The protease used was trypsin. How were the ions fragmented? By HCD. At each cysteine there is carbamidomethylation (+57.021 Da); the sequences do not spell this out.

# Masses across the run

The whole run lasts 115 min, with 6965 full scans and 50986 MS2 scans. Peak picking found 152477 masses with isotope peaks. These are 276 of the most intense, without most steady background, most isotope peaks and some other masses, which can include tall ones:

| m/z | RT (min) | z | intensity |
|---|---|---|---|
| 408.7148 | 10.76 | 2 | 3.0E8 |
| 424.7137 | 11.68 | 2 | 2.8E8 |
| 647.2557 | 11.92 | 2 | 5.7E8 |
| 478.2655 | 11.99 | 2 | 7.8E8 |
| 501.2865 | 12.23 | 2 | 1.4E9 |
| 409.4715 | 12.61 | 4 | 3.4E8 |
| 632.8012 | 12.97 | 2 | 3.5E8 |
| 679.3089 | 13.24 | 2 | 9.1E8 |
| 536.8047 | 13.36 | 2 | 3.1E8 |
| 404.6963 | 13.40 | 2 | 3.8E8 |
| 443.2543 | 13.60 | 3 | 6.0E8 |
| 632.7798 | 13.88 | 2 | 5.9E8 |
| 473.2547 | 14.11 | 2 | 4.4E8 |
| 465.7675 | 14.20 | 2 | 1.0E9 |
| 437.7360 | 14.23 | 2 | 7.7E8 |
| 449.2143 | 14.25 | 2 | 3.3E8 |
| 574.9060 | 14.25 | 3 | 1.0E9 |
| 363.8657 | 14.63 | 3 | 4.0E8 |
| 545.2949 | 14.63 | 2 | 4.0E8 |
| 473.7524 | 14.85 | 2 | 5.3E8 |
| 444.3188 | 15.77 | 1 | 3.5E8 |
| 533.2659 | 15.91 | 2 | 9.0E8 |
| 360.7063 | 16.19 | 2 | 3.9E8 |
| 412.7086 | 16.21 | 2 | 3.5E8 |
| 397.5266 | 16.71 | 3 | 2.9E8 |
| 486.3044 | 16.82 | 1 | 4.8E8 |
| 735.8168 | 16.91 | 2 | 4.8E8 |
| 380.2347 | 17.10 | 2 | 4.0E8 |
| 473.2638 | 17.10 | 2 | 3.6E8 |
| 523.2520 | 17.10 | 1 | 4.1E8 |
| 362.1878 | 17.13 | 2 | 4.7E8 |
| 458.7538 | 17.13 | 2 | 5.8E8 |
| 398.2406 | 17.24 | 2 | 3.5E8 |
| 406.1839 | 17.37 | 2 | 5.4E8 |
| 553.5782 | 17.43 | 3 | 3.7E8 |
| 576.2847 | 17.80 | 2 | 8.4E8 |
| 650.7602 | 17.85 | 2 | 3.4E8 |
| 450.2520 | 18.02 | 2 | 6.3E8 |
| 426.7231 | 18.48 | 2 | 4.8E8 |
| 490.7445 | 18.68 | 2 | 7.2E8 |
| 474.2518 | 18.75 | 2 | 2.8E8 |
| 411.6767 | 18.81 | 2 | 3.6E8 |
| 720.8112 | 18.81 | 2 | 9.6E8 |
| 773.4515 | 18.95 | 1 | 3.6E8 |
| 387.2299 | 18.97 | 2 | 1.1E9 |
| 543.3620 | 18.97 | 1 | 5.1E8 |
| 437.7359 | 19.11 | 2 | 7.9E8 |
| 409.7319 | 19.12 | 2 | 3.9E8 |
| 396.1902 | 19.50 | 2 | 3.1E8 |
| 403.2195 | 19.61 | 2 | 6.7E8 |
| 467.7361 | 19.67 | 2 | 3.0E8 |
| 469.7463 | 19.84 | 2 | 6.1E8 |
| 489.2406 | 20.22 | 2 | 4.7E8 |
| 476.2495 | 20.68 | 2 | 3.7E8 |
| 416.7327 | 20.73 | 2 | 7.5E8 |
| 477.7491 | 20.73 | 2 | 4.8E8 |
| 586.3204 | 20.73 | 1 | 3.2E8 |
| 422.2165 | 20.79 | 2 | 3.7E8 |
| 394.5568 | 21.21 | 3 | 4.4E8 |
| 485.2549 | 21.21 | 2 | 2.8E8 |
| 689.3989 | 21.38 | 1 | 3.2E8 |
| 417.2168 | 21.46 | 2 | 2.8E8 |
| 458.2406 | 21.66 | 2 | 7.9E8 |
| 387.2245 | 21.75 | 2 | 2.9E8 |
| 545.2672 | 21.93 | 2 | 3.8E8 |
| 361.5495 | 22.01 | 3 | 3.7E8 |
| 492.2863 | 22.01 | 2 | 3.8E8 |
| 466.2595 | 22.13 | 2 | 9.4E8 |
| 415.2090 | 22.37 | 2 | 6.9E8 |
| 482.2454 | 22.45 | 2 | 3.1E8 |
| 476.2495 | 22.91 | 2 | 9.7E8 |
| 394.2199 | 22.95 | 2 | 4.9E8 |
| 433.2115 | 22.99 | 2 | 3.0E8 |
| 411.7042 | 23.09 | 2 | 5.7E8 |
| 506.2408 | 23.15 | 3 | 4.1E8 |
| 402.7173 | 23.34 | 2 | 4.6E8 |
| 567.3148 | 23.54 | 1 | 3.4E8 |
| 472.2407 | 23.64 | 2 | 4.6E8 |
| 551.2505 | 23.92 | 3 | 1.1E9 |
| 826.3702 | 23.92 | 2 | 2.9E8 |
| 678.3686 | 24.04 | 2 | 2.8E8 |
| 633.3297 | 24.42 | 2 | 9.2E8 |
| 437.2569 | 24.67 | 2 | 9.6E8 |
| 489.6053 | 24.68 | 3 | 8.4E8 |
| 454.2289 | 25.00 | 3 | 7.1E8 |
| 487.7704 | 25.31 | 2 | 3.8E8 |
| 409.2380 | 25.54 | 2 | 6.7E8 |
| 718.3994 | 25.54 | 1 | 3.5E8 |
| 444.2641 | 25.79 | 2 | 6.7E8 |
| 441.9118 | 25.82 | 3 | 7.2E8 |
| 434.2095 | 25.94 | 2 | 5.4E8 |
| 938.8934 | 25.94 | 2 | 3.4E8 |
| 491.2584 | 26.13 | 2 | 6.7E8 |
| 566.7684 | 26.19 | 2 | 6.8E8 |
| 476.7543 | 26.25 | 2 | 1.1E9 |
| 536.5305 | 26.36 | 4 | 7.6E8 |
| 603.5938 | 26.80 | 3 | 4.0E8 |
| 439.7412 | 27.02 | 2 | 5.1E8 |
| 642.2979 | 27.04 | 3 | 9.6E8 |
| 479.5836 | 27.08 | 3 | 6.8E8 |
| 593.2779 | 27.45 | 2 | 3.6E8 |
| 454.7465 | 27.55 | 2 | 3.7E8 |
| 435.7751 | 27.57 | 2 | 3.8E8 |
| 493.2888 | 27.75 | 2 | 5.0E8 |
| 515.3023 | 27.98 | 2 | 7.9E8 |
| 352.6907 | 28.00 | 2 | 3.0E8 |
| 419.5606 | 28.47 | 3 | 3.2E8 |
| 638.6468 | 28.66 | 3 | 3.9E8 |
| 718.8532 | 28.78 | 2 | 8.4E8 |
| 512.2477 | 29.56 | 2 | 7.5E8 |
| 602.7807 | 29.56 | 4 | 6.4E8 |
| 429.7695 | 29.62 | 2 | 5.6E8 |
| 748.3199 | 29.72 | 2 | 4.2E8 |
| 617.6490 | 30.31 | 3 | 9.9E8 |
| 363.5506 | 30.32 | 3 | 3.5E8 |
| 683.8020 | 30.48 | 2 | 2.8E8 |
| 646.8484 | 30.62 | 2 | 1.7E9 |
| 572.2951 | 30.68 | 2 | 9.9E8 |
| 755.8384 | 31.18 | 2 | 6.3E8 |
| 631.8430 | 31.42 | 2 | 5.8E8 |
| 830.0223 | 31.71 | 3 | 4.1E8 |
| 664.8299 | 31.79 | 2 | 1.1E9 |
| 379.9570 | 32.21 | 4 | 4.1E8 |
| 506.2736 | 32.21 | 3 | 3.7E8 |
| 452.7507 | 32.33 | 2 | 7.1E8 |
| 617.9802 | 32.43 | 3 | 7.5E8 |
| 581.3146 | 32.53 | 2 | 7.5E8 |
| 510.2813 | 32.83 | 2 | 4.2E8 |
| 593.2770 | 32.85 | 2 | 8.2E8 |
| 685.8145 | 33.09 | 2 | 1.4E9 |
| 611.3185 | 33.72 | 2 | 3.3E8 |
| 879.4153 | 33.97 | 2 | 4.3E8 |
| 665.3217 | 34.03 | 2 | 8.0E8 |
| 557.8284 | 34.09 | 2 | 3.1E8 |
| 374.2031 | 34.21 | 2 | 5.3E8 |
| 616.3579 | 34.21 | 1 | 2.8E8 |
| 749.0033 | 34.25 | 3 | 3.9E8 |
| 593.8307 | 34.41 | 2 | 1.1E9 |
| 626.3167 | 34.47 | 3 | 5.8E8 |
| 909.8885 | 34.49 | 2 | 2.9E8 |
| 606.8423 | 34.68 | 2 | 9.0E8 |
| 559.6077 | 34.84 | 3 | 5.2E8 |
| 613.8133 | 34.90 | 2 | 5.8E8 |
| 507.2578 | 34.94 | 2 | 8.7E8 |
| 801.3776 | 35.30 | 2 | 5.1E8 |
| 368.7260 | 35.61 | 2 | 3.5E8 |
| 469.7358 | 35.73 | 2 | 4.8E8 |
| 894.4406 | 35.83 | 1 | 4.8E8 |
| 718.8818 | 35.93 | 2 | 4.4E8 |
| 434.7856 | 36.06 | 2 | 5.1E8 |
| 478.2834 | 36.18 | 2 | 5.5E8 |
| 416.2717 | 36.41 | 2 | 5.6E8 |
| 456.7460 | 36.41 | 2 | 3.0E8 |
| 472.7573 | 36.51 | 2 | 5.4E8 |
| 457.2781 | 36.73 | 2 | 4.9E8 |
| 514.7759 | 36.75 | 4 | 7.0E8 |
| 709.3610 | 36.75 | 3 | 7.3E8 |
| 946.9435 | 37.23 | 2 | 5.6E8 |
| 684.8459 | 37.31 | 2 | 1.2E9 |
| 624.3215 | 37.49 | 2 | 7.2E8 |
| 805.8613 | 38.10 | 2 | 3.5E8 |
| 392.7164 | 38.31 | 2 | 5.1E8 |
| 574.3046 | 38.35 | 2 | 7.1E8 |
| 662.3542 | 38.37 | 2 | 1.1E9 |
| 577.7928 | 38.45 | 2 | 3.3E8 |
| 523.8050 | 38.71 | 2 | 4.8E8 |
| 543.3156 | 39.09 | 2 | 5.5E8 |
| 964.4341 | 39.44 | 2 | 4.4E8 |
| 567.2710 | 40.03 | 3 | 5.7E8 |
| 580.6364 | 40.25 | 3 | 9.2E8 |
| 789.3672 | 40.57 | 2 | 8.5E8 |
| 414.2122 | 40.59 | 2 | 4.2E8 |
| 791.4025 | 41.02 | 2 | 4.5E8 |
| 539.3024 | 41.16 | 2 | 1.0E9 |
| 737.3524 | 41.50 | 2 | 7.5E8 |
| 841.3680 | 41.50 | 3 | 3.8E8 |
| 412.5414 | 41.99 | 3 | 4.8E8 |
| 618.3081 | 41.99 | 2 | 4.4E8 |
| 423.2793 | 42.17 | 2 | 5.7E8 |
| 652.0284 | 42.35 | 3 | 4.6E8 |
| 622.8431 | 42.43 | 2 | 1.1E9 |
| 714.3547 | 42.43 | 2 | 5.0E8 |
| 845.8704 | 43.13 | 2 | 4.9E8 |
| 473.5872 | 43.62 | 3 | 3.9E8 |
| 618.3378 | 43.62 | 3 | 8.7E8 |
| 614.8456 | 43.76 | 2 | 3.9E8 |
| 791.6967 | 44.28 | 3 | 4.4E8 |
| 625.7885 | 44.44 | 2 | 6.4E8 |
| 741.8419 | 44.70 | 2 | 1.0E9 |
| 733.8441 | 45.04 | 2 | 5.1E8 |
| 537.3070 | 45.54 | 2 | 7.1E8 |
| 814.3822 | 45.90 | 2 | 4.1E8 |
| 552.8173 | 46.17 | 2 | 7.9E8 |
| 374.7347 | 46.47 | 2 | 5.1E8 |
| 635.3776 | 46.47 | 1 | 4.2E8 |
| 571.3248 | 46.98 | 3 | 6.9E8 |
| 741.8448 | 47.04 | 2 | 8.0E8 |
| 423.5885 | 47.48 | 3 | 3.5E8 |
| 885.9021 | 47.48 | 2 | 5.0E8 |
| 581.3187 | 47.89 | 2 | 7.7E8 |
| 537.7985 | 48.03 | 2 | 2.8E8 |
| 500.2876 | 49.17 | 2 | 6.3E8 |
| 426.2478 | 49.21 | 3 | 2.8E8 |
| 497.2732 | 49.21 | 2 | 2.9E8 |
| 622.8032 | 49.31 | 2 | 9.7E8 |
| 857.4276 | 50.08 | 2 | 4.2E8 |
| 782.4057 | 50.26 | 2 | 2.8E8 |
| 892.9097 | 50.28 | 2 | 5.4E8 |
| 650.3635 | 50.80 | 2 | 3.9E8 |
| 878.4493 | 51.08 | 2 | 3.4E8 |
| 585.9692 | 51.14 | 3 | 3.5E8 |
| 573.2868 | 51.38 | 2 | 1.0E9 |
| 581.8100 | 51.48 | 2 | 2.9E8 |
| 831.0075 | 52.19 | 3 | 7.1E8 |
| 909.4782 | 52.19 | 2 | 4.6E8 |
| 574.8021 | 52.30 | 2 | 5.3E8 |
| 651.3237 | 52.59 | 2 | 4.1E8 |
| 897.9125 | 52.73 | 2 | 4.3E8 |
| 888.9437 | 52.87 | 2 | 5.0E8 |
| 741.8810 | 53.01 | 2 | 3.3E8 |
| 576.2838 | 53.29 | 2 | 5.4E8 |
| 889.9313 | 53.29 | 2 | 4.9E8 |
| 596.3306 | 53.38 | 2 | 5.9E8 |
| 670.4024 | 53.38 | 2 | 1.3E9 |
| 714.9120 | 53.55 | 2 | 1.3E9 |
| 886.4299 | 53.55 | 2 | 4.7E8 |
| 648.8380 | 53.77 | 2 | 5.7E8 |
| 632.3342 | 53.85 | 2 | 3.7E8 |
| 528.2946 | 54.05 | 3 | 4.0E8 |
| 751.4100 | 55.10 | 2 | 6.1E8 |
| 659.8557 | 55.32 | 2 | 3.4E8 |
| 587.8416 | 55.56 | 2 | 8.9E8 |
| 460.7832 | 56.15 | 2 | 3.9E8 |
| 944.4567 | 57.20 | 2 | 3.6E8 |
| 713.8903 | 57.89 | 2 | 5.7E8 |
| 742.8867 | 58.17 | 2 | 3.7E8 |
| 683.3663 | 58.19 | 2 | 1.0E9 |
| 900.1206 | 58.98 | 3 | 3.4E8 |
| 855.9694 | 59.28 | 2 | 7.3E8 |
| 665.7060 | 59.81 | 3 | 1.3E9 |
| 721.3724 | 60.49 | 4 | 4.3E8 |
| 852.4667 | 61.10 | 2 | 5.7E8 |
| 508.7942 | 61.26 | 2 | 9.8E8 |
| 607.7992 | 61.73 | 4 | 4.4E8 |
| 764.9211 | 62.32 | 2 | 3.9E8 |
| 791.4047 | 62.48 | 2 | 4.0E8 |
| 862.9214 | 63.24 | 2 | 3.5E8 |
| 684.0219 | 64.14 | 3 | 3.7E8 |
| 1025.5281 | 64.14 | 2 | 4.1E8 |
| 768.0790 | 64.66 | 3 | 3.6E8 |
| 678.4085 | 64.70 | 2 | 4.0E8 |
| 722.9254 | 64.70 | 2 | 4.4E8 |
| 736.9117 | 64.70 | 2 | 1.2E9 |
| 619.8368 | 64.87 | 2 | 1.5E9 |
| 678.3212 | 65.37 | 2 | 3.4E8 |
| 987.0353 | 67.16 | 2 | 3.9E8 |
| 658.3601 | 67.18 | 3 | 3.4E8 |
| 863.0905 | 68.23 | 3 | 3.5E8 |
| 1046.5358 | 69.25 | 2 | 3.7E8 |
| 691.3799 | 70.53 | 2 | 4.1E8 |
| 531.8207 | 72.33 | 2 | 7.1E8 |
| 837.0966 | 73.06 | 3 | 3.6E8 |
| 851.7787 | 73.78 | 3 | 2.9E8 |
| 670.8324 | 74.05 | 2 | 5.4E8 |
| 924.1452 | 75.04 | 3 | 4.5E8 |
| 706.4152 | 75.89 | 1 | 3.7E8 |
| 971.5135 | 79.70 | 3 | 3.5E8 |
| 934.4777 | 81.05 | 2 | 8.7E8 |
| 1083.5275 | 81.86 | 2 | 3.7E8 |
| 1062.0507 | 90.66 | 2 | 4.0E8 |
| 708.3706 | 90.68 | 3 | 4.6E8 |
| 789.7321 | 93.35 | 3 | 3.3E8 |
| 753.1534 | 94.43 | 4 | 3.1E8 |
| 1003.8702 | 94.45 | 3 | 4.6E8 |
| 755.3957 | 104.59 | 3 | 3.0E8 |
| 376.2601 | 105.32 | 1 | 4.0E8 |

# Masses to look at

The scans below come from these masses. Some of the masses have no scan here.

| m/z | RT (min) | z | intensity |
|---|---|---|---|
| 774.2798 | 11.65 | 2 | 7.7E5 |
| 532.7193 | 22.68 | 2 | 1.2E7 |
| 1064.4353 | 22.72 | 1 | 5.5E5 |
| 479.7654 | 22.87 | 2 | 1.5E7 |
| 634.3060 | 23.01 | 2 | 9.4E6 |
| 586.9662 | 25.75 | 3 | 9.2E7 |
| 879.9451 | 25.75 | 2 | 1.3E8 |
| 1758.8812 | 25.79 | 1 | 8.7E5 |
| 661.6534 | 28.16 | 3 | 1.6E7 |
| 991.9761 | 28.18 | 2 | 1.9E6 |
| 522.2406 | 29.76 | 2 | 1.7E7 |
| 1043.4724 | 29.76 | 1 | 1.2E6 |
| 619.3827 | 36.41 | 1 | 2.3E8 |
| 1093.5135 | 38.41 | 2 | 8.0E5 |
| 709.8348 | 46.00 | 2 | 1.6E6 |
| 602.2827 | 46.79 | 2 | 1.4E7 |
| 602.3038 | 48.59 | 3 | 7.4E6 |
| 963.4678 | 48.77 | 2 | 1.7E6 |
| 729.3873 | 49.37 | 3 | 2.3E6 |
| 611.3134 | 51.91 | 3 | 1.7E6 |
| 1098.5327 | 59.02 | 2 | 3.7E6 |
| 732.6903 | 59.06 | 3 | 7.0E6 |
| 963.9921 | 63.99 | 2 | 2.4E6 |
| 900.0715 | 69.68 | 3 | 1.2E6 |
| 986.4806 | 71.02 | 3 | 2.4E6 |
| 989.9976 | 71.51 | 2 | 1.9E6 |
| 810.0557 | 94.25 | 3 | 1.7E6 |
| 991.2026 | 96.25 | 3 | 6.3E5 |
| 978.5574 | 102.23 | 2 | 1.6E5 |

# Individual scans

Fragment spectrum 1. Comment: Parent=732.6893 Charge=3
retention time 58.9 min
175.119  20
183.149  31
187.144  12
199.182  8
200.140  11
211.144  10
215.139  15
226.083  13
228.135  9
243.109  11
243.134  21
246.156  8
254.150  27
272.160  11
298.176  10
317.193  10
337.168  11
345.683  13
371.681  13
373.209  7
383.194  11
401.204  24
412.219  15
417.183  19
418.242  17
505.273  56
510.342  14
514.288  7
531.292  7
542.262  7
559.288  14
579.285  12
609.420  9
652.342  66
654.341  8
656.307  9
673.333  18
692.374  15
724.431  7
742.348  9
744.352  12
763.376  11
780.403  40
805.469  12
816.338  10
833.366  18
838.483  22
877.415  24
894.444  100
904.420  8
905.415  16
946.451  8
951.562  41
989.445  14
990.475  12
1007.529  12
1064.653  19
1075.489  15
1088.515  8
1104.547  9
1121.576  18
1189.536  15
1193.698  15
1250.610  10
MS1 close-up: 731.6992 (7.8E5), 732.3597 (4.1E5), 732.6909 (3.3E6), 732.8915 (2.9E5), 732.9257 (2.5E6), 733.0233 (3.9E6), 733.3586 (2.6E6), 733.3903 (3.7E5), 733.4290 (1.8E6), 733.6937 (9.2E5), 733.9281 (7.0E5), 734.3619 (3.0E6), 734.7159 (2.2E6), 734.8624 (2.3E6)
ID: PISNFNCLENINQFSTAAR
Estimated probability: 0.99
Also possible: none close
Fragment annotation: 175.12 is y1+, 183.15 is a2+, 200.14 is int. NI-CO, 211.14 is b2+, 215.14 is int. LE-CO, 228.14 is int. NI, 243.11 is int. NQ, 243.13 is int. LE, 246.16 is y2+, 298.18 is b3+, 317.19 is y3+, 412.22 is b4+, 418.24 is y4+, 505.27 is y5+, 531.29 is a5+, 542.26 is b5-NH3+, 559.29 is b5+, 652.34 is y6+, 656.31 is b6-NH3+, 673.33 is b6+, 763.38 is y7-NH3+, 780.40 is y7+, 816.34 is b7-NH3+, 833.37 is b7+, 877.42 is y8-NH3+, 894.44 is y8+, 946.45 is b8+, 1007.53 is y9+, 1075.49 is b9+, 1104.55 is y10-NH3+, 1121.58 is y10+, 1189.54 is b10+, 1250.61 is y11+

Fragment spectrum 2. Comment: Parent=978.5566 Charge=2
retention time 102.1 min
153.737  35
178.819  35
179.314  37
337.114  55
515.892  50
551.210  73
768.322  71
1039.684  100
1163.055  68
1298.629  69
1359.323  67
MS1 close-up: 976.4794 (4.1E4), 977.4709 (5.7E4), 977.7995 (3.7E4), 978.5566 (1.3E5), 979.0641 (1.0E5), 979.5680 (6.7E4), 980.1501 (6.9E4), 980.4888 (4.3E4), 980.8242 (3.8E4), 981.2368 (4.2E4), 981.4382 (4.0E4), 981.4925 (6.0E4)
ID: SADNYGPVIPEILLTILK
Estimated probability: 0.60
Also possible: none close
Fragment annotation: 551.21 is b5+, 1039.68 is y9+

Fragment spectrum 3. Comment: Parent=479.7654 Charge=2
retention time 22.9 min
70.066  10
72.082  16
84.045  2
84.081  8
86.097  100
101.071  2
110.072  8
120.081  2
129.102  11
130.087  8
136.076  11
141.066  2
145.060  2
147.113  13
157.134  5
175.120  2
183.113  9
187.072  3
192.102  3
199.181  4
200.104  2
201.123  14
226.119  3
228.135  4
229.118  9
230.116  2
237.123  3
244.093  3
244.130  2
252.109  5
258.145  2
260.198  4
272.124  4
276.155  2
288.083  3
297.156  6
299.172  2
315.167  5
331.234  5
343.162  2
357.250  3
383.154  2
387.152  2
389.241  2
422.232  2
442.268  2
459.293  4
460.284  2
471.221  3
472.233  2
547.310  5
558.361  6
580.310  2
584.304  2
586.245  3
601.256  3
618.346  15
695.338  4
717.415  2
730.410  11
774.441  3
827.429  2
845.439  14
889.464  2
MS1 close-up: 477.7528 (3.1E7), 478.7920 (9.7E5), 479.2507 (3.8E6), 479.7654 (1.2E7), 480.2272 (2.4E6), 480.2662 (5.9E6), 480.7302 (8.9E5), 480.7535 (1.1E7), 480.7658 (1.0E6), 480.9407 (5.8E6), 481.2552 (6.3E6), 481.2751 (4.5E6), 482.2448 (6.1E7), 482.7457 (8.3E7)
ID: LDGDVQALK
Estimated probability: 0.99
Also possible: none close
Fragment annotation: 72.08 is V immonium, 84.05 is Q-NH3 immonium, 84.08 is K-NH3 immonium, 86.10 is L/I immonium, 101.07 is Q immonium, 129.10 is y1-H2O+, 130.09 is y1-NH3+, 147.11 is y1+, 200.10 is int. QA, 201.12 is a2+, 228.14 is int. VQ, 229.12 is b2+, 258.15 is a3+, 260.20 is y2+, 272.12 is int. GDV, 288.08 is int. DGD, 299.17 is int. VQA, 331.23 is y3+, 343.16 is int. DVQ, 383.15 is b4-H2O+, 387.15 is int. DGDV, 442.27 is y4-NH3+, 459.29 is y4+, 558.36 is y5+, 730.41 is y7+, 827.43 is y8-H2O+, 845.44 is y8+

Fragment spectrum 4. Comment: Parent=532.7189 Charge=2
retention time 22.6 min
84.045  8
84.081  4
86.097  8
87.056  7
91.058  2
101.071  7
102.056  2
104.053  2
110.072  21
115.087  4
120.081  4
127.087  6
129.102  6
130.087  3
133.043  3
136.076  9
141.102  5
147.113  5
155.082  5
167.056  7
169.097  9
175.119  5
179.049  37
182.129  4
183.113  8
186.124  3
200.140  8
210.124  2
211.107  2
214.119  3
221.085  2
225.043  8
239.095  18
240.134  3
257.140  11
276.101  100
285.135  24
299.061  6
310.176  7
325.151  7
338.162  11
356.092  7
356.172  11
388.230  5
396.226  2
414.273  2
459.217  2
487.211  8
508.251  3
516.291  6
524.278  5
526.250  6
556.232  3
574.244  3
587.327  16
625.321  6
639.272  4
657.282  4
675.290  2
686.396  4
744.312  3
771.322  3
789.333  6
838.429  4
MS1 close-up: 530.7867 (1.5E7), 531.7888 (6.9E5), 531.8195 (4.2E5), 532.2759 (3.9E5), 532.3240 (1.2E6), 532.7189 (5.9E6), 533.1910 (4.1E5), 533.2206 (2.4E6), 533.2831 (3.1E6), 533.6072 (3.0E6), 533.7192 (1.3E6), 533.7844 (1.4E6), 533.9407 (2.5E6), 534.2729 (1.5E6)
ID: HFAMSTNPC
Estimated probability: 0.99
Also possible: none close
Fragment annotation: 87.06 is N immonium, 104.05 is M immonium, 110.07 is H immonium, 120.08 is F immonium, 133.04 is C(cam) immonium, 179.05 is y1+, 257.14 is a2+, 276.10 is y2+, 285.14 is b2+, 338.16 is b3-H2O+, 356.17 is b3+, 459.22 is a4+, 487.21 is b4+, 556.23 is b5-H2O+, 574.24 is b5+, 657.28 is b6-H2O+, 675.29 is b6+, 771.32 is b7-H2O+, 789.33 is b7+

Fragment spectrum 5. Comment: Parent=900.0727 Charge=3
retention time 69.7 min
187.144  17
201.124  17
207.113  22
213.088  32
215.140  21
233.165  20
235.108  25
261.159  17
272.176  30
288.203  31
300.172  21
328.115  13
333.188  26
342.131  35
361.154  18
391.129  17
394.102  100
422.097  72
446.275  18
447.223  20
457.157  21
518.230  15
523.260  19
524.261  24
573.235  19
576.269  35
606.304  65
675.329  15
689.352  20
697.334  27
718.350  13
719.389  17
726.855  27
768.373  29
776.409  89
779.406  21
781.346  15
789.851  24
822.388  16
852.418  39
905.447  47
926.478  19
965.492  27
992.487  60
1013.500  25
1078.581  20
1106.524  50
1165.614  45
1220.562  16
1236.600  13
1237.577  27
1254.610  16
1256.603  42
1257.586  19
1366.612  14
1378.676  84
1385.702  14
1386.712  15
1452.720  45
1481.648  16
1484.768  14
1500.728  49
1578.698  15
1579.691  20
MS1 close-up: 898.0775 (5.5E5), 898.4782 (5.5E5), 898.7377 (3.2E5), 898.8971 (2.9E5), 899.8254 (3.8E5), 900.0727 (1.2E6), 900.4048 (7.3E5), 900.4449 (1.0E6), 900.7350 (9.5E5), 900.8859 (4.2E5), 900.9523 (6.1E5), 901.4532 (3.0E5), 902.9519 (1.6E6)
ID: SICTELGMIDPDEMNSEGICLSAR
Estimated probability: 0.90
Also possible: none close
Fragment annotation: 201.12 is b2+, 328.12 is int. DPD, 333.19 is y3+, 342.13 is int. PDE, 361.15 is b3+, 391.13 is int. CTE, 446.28 is y4+, 457.16 is int. DPDE, 573.24 is b5-H2O+, 606.30 is y5+, 719.39 is y6+, 776.41 is y7+, 781.35 is y14-NH3++, 789.85 is y14++, 905.45 is y8+, 992.49 is y9+, 1106.52 is y10+, 1237.58 is y11+, 1366.61 is y12+, 1481.65 is y13+, 1578.70 is y14+, 1579.69 is y14+ M+1
Likely also present: LWDGYSLLYIEGNEK (2+, m/z 900.45): 300.17 is b2+, 447.22 is y4+, 689.35 is y6+, 852.42 is y7+, 965.49 is y8+, 1078.58 is y9+, 1165.61 is y10+, 1385.70 is y12+, 1500.73 is y13+

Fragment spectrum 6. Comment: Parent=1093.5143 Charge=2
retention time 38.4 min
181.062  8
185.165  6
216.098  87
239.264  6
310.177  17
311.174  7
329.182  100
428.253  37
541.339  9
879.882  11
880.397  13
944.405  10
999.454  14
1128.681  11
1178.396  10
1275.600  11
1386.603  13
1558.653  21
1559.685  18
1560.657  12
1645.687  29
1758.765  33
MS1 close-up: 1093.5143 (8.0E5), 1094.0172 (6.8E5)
ID: SQLVLSGDYSHCSSQNLYK
Estimated probability: 0.90
Also possible: none close
Fragment annotation: 216.10 is b2+, 310.18 is y2+, 311.17 is b3-H2O+, 329.18 is b3+, 428.25 is b4+, 541.34 is b5+, 879.88 is y15++, 999.45 is y8+, 1386.60 is y11+, 1558.65 is y13+, 1645.69 is y14+, 1758.77 is y15+

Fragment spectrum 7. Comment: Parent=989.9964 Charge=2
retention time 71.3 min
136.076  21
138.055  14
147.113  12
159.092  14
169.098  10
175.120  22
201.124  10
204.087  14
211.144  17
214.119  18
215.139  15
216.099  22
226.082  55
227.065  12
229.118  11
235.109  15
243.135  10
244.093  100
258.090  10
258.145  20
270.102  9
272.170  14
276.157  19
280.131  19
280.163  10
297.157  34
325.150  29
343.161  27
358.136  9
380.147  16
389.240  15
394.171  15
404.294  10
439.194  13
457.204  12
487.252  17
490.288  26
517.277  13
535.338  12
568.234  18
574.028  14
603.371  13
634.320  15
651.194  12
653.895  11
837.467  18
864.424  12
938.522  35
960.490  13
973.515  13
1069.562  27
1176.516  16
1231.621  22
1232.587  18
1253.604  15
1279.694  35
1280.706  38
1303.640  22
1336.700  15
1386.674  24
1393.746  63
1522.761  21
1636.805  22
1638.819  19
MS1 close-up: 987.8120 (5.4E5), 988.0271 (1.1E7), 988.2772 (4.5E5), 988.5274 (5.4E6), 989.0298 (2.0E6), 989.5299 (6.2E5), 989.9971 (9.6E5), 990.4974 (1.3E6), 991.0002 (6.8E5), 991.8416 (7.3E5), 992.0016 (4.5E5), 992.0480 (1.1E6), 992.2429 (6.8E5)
ID: ENVNEGGPLMTSFLTLEK
Estimated probability: 0.99
Also possible: none close
Fragment annotation: 147.11 is y1+, 211.14 is int. PL, 214.12 is int. NV, 215.14 is int. LT, 216.10 is a2+, 226.08 is b2-H2O+, 227.07 is b2-NH3+, 235.11 is int. SF, 243.14 is int. LE, 244.09 is b2+, 258.15 is y2-H2O+, 276.16 is y2+, 325.15 is b3-H2O+, 343.16 is b3+, 358.14 is int. NEGG, 389.24 is y3+, 439.19 is b4-H2O+, 457.20 is b4+, 490.29 is y4+, 568.23 is b5-H2O+, 603.37 is y5+, 837.47 is y7+, 938.52 is y8+, 1069.56 is y9+, 1279.69 is y11+, 1280.71 is y11+ M+1, 1393.75 is y13+

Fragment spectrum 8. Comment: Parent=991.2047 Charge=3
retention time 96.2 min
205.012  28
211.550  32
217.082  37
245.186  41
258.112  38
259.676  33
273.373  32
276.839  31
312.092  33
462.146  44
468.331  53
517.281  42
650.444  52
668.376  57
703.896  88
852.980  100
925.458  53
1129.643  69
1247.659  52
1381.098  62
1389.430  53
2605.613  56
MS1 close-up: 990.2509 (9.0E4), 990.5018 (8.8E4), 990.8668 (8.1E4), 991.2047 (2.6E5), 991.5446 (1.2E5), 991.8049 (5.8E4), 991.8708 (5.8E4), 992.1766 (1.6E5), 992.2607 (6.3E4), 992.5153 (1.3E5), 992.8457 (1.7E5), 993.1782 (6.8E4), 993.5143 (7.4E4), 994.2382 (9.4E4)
ID: LVVRPGNAGLTQEAINAYGTIESLEEIL isolated at M+1
Estimated probability: 0.60
Also possible: none close
Fragment annotation: 245.19 is y2+, 468.33 is b4+, 668.38 is b13++, 703.90 is b14++, 852.98 is b17++

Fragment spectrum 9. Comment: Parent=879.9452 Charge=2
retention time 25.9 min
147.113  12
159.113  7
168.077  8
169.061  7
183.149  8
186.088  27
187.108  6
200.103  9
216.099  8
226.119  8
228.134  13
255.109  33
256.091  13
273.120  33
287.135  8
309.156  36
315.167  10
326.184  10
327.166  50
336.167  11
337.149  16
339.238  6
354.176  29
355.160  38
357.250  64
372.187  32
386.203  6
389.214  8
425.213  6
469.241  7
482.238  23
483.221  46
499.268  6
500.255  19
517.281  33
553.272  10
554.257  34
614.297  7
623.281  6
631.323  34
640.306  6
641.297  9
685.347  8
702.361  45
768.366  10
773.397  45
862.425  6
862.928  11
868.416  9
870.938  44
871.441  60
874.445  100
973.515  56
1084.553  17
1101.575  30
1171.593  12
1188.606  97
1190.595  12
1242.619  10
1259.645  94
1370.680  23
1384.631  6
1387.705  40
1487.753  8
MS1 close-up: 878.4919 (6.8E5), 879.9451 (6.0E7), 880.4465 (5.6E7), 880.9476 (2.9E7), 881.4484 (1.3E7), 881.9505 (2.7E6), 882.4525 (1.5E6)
ID: QGSVQASQVTAANCPLK
Estimated probability: 0.99
Also possible: none close
Fragment annotation: 147.11 is y1+, 159.11 is int. SV-CO, 168.08 is b2-H2O+, 169.06 is b2-NH3+, 186.09 is b2+, 187.11 is int. SV, 200.10 is int. QA, 216.10 is int. SQ, 228.13 is int. VQ, 255.11 is b3-H2O+, 256.09 is b3-NH3+, 273.12 is b3+, 287.14 is int. QAS, 315.17 is int. SVQ, 339.24 is y3-H2O+, 354.18 is b4-H2O+, 355.16 is b4-NH3+, 357.25 is y3+, 372.19 is b4+, 386.20 is int. SVQA, 482.24 is b5-H2O+, 483.22 is b5-NH3+, 499.27 is y4-H2O+, 517.28 is y4+, 553.27 is b6-H2O+, 554.26 is b6-NH3+, 614.30 is y5-NH3+, 631.32 is y5+, 640.31 is b7-H2O+, 702.36 is y6+, 768.37 is b8-H2O+, 773.40 is y7+, 868.42 is b9-NH3+, 870.94 is precursor-H2O++, 871.44 is precursor-H2O++ M+1, 874.45 is y8+, 973.52 is y9+, 1084.55 is y10-NH3+, 1101.58 is y10+, 1188.61 is y11+, 1242.62 is b13+, 1259.65 is y12+, 1370.68 is y13-NH3+, 1384.63 is b14-H2O+, 1387.71 is y13+

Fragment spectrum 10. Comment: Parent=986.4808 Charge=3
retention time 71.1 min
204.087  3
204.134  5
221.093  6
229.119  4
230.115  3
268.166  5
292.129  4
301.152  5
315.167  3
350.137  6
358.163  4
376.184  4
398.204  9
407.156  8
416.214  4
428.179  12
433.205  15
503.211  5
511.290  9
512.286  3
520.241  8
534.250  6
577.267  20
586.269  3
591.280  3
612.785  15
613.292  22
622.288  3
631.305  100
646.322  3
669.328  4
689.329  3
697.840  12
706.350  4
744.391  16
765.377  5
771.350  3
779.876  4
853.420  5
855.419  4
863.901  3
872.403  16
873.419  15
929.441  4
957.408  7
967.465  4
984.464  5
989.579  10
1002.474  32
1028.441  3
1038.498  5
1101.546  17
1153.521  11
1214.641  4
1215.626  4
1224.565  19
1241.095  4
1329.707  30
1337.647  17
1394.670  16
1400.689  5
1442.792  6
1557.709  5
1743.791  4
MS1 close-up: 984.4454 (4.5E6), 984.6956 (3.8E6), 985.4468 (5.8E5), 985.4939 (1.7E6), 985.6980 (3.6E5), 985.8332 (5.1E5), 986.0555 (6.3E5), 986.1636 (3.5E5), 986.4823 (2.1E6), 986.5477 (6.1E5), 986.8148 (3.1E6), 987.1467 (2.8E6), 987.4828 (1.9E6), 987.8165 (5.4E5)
ID: PVASVDHFNADALGYADLVEEIPTGGDGK
Estimated probability: 0.99
Also possible: none close
Fragment annotation: 204.13 is y2+, 221.09 is int. GY, 229.12 is int. DL, 268.17 is b3+, 292.13 is int. GYA, 301.15 is y3-H2O+, 350.14 is int. YAD, 358.16 is int. VEE, 376.18 is y4+, 407.16 is int. GYAD, 428.18 is int. PTGGD, 433.21 is y5+, 534.25 is y6+, 577.27 is b11++, 612.79 is b12++, 613.29 is y7-H2O+, 631.31 is y7+, 669.33 is b13++, 689.33 is b14-NH3++, 697.84 is b14++, 706.35 is b7+, 744.39 is y8+, 853.42 is b8+, 855.42 is y9-H2O+, 872.40 is b17++, 967.47 is b9+, 984.46 is y10-H2O+, 1002.47 is y10+, 1038.50 is b10+, 1101.55 is y11+, 1153.52 is b11+, 1224.57 is b12+, 1337.65 is b13+, 1394.67 is b14+, 1400.69 is y14+, 1743.79 is b17+

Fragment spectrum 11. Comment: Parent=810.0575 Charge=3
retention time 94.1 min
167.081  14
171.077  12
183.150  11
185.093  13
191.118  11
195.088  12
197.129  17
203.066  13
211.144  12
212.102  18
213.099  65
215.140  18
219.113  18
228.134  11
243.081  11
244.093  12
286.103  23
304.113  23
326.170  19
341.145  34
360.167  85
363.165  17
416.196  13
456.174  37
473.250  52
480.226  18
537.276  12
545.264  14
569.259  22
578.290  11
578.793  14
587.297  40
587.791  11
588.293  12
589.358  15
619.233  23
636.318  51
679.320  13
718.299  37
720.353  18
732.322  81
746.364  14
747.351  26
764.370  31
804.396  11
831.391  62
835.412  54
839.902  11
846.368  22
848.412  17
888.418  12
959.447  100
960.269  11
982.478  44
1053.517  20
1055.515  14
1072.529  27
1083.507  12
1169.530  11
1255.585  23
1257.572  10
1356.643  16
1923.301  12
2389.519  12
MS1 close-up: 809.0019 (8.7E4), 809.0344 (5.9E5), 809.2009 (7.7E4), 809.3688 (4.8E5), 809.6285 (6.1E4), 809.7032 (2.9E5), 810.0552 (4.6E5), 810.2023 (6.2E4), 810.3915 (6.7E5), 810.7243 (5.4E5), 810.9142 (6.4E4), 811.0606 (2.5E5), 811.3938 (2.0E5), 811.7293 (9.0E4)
ID: LPNEDYVQLTSDAFAQYLFGH
Estimated probability: 0.99
Also possible: none close
Fragment annotation: 183.15 is a2+, 191.12 is int. AF-CO, 195.09 is y2-H2O+, 197.13 is int. LT-H2O, 203.07 is int. SD, 211.14 is b2+, 212.10 is int. PN, 213.10 is y2+, 215.14 is int. LT, 219.11 is int. AF, 228.13 is int. VQ, 244.09 is int. NE, 286.10 is int. TSD-H2O, 304.11 is int. TSD, 341.15 is int. PNE, 360.17 is y3+, 363.17 is int. AQY, 456.17 is int. PNED, 473.25 is y4+, 569.26 is b5+, 619.23 is int. PNEDY, 636.32 is y5+, 732.32 is b6+, 747.35 is y6-NH3+, 764.37 is y6+, 831.39 is b7+, 835.41 is y7+, 959.45 is b8+, 982.48 is y8+, 1053.52 is y9+, 1055.52 is b9-NH3+, 1072.53 is b9+, 1255.59 is y11+

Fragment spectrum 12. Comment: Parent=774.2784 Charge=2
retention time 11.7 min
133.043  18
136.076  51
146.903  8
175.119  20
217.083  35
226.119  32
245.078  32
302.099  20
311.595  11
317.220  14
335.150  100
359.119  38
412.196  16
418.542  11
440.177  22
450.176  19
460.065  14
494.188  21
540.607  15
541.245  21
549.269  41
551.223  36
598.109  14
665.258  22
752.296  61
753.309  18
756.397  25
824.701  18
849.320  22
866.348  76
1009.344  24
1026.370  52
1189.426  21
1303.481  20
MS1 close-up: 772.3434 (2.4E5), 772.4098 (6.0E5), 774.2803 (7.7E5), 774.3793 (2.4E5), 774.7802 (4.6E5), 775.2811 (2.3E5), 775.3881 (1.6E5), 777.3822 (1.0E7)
ID: DEGGYCNSNTDCR
Estimated probability: 0.99
Also possible: none close
Fragment annotation: 133.04 is C(cam) immonium, 136.08 is Y immonium, 175.12 is y1+, 217.08 is a2+, 245.08 is b2+, 302.10 is b3+, 335.15 is y2+, 359.12 is b4+, 450.18 is y3+, 551.22 is y4+, 665.26 is y5+, 752.30 is y6+, 849.32 is y7-NH3+, 866.35 is y7+, 1009.34 is y8-NH3+, 1026.37 is y8+, 1189.43 is y9+, 1303.48 is y11+

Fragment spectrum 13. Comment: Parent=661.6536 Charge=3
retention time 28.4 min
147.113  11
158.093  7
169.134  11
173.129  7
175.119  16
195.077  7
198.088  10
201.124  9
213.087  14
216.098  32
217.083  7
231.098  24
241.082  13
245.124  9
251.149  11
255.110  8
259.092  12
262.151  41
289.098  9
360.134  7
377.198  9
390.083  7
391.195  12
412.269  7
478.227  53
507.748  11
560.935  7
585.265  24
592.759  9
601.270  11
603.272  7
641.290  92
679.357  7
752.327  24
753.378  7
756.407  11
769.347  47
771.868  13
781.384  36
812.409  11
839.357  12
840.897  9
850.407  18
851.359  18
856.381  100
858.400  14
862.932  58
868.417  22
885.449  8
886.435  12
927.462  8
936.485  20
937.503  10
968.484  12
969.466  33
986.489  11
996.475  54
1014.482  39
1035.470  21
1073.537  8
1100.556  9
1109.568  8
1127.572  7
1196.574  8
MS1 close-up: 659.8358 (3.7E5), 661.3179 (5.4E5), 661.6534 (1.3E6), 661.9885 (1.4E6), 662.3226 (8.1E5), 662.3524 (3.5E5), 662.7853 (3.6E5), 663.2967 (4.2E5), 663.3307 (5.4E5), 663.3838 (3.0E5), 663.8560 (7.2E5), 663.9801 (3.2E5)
ID: EETSRPVSQLSQYSESR
Estimated probability: 0.99
Also possible: none close
Fragment annotation: 158.09 is y1-NH3+, 173.13 is int. LS-CO, 175.12 is y1+, 198.09 is int. SQ-H2O, 201.12 is int. LS, 216.10 is int. SQ, 217.08 is int. SE, 231.10 is a2+, 241.08 is b2-H2O+, 245.12 is y2-NH3+, 259.09 is b2+, 262.15 is y2+, 391.20 is y3+, 478.23 is y4+, 507.75 is b9++, 585.27 is b5-H2O+, 603.27 is b5+, 641.29 is y5+, 752.33 is y6-NH3+, 769.35 is y6+, 781.38 is b7-H2O+, 812.41 is y14++, 839.36 is y7-NH3+, 856.38 is y7+, 862.93 is y15++, 868.42 is b8-H2O+, 886.44 is b8+, 927.46 is y16++, 969.47 is y8+, 986.49 is a9+, 996.48 is b9-H2O+, 1014.48 is b9+, 1109.57 is b10-H2O+, 1127.57 is b10+

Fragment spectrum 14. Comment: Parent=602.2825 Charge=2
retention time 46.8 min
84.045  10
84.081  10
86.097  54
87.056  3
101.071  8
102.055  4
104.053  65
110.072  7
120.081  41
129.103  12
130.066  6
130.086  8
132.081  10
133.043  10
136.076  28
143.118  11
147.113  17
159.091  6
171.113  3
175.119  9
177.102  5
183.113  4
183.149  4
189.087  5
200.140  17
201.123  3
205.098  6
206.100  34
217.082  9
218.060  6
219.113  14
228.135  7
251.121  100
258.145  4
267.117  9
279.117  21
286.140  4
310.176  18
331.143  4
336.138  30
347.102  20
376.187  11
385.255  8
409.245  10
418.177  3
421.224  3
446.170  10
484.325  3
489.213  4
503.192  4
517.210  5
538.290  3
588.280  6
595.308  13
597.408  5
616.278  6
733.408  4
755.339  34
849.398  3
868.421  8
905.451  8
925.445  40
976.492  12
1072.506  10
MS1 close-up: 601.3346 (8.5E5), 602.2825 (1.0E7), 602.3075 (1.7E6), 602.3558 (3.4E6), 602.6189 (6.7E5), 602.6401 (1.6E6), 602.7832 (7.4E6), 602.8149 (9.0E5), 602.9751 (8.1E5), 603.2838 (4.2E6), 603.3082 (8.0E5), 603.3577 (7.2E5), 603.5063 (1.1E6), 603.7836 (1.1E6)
ID: MFGICGEVYK
Estimated probability: 0.99
Also possible: none close
Fragment annotation: 84.05 is E-H2O immonium, 84.08 is K-NH3 immonium, 86.10 is L/I immonium, 102.06 is E immonium, 104.05 is M immonium, 120.08 is F immonium, 129.10 is y1-H2O+, 130.09 is y1-NH3+, 133.04 is C(cam) immonium, 136.08 is Y immonium, 143.12 is int. GI-CO, 147.11 is y1+, 171.11 is int. GI, 177.10 is int. FG-CO, 205.10 is int. FG, 218.06 is int. CG, 251.12 is a2+, 279.12 is b2+, 286.14 is int. GEV, 310.18 is y2+, 331.14 is int. GIC, 336.14 is b3+, 347.10 is int. CGE, 409.25 is y3+, 446.17 is int. CGEV, 538.29 is y4+, 595.31 is y5+, 755.34 is y6+, 868.42 is y7+, 925.45 is y8+, 1072.51 is y9+

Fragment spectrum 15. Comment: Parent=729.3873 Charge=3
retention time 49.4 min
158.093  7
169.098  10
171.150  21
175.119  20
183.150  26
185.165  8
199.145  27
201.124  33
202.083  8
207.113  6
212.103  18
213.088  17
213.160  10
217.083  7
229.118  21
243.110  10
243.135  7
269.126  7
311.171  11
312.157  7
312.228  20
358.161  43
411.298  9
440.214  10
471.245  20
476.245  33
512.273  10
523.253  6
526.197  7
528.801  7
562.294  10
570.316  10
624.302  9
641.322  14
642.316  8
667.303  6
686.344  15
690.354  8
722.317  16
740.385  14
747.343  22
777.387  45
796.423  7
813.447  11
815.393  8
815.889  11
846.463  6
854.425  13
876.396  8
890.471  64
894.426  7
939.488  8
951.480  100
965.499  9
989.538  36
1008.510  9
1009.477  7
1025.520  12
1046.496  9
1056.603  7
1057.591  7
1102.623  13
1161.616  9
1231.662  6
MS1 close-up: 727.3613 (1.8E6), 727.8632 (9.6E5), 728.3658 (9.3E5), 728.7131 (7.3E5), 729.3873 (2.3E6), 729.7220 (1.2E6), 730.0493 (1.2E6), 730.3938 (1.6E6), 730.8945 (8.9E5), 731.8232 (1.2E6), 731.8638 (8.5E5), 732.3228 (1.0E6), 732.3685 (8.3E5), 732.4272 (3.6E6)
ID: VVIVNSNSPDPIPNVETTYK
Estimated probability: 0.99
Also possible: none close
Fragment annotation: 171.15 is a2+, 199.15 is b2+, 311.17 is int. PNV, 312.16 is y5-H2O++, 312.23 is b3+, 411.30 is b4+, 440.21 is int. PNVE, 476.25 is y8++, 512.27 is y4+, 641.32 is y5+, 740.39 is y6+, 796.42 is b8-NH3+, 813.45 is b8+, 854.43 is y7+, 951.48 is y8+, 1008.51 is b10-NH3+, 1025.52 is b10+, 1161.62 is y10+

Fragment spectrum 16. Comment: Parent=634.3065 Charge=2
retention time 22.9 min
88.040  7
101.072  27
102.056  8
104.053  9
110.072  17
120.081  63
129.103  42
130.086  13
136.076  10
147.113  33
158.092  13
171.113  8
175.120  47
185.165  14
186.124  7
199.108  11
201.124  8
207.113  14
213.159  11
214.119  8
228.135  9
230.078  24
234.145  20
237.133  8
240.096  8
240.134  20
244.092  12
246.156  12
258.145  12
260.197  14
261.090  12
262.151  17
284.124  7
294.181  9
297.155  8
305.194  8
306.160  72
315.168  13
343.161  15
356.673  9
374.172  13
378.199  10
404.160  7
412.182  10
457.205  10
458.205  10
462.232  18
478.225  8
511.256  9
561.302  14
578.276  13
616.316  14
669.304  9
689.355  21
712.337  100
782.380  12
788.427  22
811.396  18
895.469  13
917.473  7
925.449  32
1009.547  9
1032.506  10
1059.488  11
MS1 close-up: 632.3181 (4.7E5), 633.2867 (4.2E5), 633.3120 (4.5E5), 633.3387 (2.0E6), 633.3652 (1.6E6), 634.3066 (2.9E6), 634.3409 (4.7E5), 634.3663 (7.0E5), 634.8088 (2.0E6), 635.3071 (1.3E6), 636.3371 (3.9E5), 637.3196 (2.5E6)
ID: DGGINVPHSESR
Estimated probability: 0.99
Also possible: none close
Fragment annotation: 88.04 is a1+, 102.06 is E immonium, 110.07 is H immonium, 158.09 is y1-NH3+, 175.12 is y1+, 228.14 is int. GGI, 230.08 is b3+, 262.15 is y2+, 315.17 is a4+, 343.16 is b4+, 356.67 is y6++, 457.21 is b5+, 478.23 is y4+, 511.26 is y9-NH3++, 712.34 is y6+, 925.45 is y8+

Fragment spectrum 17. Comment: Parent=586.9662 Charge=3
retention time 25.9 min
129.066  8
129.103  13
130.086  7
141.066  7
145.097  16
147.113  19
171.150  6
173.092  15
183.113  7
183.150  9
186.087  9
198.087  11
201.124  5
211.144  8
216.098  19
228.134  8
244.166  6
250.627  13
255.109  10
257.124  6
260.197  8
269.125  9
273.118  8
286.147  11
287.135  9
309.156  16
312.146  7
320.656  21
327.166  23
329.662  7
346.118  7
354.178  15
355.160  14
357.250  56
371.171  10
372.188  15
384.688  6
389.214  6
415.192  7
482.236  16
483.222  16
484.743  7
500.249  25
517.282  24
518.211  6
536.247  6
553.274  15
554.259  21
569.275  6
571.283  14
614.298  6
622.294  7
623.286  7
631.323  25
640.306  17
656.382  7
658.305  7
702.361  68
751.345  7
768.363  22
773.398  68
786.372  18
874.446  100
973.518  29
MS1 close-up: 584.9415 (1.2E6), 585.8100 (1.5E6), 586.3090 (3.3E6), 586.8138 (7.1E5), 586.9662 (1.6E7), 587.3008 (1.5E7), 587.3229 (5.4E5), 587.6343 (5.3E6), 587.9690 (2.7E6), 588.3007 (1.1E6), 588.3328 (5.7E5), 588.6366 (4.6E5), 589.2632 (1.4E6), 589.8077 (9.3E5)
The same neutral mass as scan 9, in a different charge state and at about the same time. Recurring here: scan 9's y1+, y3+, y4+, y5+, y6+, y7+, y8+ and y9+.
ID: QGSVQASQVTAANCPLK
Estimated probability: 0.99
Also possible: none close
Fragment annotation: 129.10 is y1-H2O+, 130.09 is y1-NH3+, 145.10 is int. TA-CO, 147.11 is y1+, 173.09 is int. TA, 183.11 is int. VT-H2O, 183.15 is int. PL-CO, 186.09 is b2+, 198.09 is int. SQ-H2O, 201.12 is int. VT, 211.14 is int. PL, 216.10 is int. SQ, 228.13 is int. VQ, 250.63 is y4-NH3++, 255.11 is b3-H2O+, 257.12 is int. AAN, 260.20 is y2+, 269.13 is int. QAS-H2O, 273.12 is b3+, 287.14 is int. QAS, 346.12 is int. ANC, 354.18 is b4-H2O+, 355.16 is b4-NH3+, 357.25 is y3+, 372.19 is b4+, 415.19 is int. QASQ, 482.24 is b5-H2O+, 483.22 is b5-NH3+, 500.25 is b5+, 517.28 is y4+, 553.27 is b6-H2O+, 554.26 is b6-NH3+, 571.28 is b6+, 614.30 is y5-NH3+, 631.32 is y5+, 640.31 is b7-H2O+, 702.36 is y6+, 768.36 is b8-H2O+, 773.40 is y7+, 786.37 is b8+, 874.45 is y8+, 973.52 is y9+

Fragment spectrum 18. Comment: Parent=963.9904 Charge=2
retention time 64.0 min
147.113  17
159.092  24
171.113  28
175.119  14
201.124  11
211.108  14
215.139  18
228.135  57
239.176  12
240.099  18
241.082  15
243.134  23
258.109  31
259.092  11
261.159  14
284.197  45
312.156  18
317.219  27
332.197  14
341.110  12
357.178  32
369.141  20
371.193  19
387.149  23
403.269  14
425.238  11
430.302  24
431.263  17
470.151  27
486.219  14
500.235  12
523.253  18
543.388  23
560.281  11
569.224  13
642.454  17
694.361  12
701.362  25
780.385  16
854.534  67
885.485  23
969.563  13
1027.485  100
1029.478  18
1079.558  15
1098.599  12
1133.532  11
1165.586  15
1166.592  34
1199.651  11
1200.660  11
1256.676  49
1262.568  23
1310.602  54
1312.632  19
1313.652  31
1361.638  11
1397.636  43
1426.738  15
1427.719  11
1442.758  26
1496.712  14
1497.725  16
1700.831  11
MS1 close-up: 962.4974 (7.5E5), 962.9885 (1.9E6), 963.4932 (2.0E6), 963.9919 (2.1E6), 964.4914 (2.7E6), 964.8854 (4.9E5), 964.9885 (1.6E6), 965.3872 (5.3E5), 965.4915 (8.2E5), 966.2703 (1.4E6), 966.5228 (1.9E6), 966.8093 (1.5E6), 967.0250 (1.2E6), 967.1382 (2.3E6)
ID: VALFVSPADPNDYYSLR
Estimated probability: 0.99
Also possible: none close
Fragment annotation: 171.11 is b2+, 175.12 is y1+, 284.20 is b3+, 332.20 is int. ALF, 403.27 is a4+, 431.26 is b4+, 701.36 is y5+, 1027.49 is y8+, 1310.60 is y11+, 1397.64 is y12+, 1496.71 is y13+, 1497.73 is y13+ M+1
Likely also present: IEQELFSGQLSGINFDK (2+, m/z 962.99): 147.11 is y1+, 243.13 is b2+, 371.19 is b3+, 500.24 is b4+, 523.25 is y4+, 780.39 is y7+, 1165.59 is y11+

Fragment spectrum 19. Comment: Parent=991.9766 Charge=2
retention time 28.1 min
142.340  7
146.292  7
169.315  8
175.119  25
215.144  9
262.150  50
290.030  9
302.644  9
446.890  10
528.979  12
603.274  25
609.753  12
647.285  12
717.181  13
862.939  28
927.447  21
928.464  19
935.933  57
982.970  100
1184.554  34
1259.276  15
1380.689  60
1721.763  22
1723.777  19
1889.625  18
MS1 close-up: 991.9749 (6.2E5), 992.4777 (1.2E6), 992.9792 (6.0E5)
The same neutral mass as scan 13, in a different charge state and at about the same time. The peaks in common include scan 13's b5+, y1+, y2+, y15++ and y16++.
ID: EETSRPVSQLSQYSESR
Estimated probability: 0.90
Also possible: none close
Fragment annotation: 175.12 is y1+, 262.15 is y2+, 603.27 is b5+, 862.94 is y15++, 927.45 is y16++, 982.97 is precursor-H2O++, 1184.55 is y10+, 1380.69 is y12+

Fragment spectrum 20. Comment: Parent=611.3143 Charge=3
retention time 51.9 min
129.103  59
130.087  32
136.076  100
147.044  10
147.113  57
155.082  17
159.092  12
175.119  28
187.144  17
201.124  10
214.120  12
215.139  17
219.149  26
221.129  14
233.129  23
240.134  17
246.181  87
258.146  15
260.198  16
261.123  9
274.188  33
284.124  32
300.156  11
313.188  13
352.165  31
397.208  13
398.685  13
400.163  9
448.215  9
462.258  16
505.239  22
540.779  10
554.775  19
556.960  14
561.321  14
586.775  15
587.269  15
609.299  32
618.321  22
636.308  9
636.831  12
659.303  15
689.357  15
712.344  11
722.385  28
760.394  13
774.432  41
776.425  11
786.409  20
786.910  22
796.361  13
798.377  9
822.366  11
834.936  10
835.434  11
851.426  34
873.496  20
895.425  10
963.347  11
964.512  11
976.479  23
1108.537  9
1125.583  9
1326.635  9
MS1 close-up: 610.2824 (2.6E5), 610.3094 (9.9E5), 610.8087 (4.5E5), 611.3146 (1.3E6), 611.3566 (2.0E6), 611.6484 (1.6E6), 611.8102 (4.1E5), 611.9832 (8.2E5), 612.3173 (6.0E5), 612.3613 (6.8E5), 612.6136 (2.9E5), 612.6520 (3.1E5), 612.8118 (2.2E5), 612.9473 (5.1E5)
ID: YPGEIFDHVNVVTDVK
Estimated probability: 0.99
Also possible: none close
Fragment annotation: 129.10 is y1-H2O+, 130.09 is y1-NH3+, 136.08 is Y immonium, 147.11 is y1+, 233.13 is a2+, 246.18 is y2+, 261.12 is b2+, 284.12 is int. PGE, 300.16 is int. GEI, 313.19 is int. VNV, 397.21 is int. PGEI, 400.16 is int. FDH, 462.26 is y4+, 556.96 is y15+++, 561.32 is y5+, 586.78 is b10++, 636.31 is b11++, 636.83 is y11++, 659.30 is int. PGEIFD, 774.43 is y7+, 786.41 is y14++, 786.91 is y14++ M+1, 822.37 is b7+, 834.94 is y15++, 835.43 is y15++ M+1, 873.50 is y8+, 1125.58 is y10+

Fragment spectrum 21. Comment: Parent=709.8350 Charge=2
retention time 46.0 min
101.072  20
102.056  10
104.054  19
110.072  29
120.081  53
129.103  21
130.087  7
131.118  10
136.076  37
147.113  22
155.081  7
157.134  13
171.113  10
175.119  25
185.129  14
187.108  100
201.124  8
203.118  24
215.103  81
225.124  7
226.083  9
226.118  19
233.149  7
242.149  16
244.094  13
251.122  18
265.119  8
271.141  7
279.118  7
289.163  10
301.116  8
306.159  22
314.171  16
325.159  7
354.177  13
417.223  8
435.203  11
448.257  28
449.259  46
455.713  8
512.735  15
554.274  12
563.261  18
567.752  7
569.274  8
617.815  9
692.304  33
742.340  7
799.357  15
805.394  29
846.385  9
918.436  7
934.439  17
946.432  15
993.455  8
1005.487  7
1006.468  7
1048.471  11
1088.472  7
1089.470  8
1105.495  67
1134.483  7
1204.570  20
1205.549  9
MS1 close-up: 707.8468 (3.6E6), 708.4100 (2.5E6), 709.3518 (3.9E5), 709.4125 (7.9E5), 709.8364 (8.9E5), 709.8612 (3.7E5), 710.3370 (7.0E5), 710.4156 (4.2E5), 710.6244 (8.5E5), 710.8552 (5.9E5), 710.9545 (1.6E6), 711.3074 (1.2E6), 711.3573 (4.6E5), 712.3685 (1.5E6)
ID: DVVGNELEQEMR
Estimated probability: 0.99
Also possible: none close
Fragment annotation: 101.07 is Q immonium, 102.06 is E immonium, 104.05 is M immonium, 175.12 is y1+, 187.11 is a2+, 215.10 is b2+, 226.08 is int. NE-H2O, 244.09 is int. NE, 271.14 is int. VGN, 301.12 is int. GNE, 306.16 is y2+, 314.17 is b3+, 435.20 is y3+, 563.26 is y4+, 692.30 is y5+, 805.39 is y6+, 934.44 is y7+, 1048.47 is y8+, 1088.47 is y9-NH3+, 1089.47 is y9-NH3+ M+1, 1105.50 is y9+, 1204.57 is y10+

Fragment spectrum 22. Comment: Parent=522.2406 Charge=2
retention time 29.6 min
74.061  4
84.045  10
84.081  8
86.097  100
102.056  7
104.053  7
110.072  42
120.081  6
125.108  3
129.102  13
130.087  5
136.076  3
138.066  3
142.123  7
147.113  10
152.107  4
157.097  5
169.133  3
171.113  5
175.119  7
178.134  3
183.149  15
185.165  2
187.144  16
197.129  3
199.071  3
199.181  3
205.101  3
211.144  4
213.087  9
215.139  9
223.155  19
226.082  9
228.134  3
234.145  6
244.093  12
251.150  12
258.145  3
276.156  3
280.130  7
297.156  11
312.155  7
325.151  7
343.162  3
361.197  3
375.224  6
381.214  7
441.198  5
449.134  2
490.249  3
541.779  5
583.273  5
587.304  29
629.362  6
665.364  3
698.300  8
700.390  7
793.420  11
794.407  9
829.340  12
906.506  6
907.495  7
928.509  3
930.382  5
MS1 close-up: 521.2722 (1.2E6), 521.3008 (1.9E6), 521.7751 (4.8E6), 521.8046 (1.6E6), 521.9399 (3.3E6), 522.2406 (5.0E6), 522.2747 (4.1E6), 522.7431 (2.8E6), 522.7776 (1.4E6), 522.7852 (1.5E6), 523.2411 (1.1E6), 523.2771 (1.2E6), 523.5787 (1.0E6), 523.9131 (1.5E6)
ID: LTMDSDFSK
Estimated probability: 0.99
Also possible: none close
Fragment annotation: 74.06 is T immonium, 84.08 is K-NH3 immonium, 86.10 is L/I immonium, 104.05 is M immonium, 120.08 is F immonium, 129.10 is y1-H2O+, 130.09 is y1-NH3+, 147.11 is y1+, 187.14 is a2+, 197.13 is b2-H2O+, 215.14 is b2+, 234.15 is y2+, 381.21 is y3+, 449.13 is int. MDSD, 583.27 is y5+, 698.30 is y6+, 829.34 is y7+, 930.38 is y8+
Likely also present: ENVLPDVEK (2+, m/z 521.78): 244.09 is b2+, 276.16 is y2+, 343.16 is b3+, 375.22 is y3+, 490.25 is y4+, 587.30 is y5+, 700.39 is y6+

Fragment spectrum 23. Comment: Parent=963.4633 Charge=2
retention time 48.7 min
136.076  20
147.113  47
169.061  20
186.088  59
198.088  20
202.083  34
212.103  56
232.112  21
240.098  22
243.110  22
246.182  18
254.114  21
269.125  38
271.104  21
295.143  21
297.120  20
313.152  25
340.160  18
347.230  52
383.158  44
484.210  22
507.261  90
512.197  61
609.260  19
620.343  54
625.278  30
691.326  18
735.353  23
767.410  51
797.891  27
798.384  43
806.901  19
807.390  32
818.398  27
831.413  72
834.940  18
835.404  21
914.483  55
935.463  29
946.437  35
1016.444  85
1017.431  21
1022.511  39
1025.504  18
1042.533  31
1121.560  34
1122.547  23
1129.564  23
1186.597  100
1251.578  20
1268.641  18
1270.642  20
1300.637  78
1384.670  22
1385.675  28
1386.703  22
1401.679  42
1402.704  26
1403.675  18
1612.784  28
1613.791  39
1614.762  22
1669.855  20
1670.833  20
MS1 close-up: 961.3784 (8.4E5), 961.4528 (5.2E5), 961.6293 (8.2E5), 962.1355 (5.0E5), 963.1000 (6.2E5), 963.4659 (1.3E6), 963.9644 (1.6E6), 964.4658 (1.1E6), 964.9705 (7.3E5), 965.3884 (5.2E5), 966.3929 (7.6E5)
ID: ANAGPNTNGSQFFLCTVK
Estimated probability: 0.99
Also possible: none close
Fragment annotation: 147.11 is y1+, 169.06 is b2-NH3+, 186.09 is b2+, 212.10 is int. PN, 240.10 is b3-NH3+, 243.11 is int. NAG, 246.18 is y2+, 269.13 is int. GPN, 295.14 is int. FF, 297.12 is b4-NH3+, 313.15 is int. PNT, 340.16 is int. NAGP, 347.23 is y3+, 507.26 is y4+, 609.26 is b7-NH3+, 620.34 is y5+, 767.41 is y6+, 797.89 is y14-H2O++, 798.38 is y14-NH3++, 806.90 is y14++, 835.40 is y15++, 914.48 is y7+, 1025.50 is y8-NH3+, 1042.53 is y8+, 1129.56 is y9+, 1186.60 is y10+, 1300.64 is y11+, 1384.67 is y12-NH3+, 1385.68 is y12-NH3+ M+1, 1401.68 is y12+, 1612.78 is y14+, 1613.79 is y14+ M+1

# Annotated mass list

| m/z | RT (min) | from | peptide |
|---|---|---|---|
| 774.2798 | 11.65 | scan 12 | DEGGYCNSNTDCR |
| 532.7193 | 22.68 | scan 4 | HFAMSTNPC |
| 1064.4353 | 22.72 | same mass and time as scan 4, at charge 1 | HFAMSTNPC |
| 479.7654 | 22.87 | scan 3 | LDGDVQALK |
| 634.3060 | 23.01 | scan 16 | DGGINVPHSESR |
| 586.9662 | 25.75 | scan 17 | QGSVQASQVTAANCPLK |
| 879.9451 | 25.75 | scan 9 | QGSVQASQVTAANCPLK |
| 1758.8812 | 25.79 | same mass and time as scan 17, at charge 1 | QGSVQASQVTAANCPLK |
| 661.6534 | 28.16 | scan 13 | EETSRPVSQLSQYSESR |
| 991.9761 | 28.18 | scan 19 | EETSRPVSQLSQYSESR |
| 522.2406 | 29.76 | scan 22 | LTMDSDFSK |
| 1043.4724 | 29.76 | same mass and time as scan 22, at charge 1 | LTMDSDFSK |
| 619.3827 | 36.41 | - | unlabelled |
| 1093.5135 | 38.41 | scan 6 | SQLVLSGDYSHCSSQNLYK |
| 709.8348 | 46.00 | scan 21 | DVVGNELEQEMR |
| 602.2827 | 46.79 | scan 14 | MFGICGEVYK |
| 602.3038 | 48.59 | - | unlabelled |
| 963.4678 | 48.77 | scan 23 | ANAGPNTNGSQFFLCTVK |
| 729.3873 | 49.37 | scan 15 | VVIVNSNSPDPIPNVETTYK |
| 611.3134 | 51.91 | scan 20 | YPGEIFDHVNVVTDVK |
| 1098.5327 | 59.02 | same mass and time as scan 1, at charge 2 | PISNFNCLENINQFSTAAR |
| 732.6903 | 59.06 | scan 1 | PISNFNCLENINQFSTAAR |
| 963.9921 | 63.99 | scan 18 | VALFVSPADPNDYYSLR |
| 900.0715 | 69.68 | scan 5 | SICTELGMIDPDEMNSEGICLSAR |
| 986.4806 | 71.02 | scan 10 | PVASVDHFNADALGYADLVEEIPTGGDGK |
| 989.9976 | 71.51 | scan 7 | ENVNEGGPLMTSFLTLEK |
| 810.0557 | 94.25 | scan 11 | LPNEDYVQLTSDAFAQYLFGH |
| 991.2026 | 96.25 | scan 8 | LVVRPGNAGLTQEAINAYGTIESLEEIL isolated at M+1 (uncertain) |
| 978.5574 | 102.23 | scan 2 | SADNYGPVIPEILLTILK (uncertain) |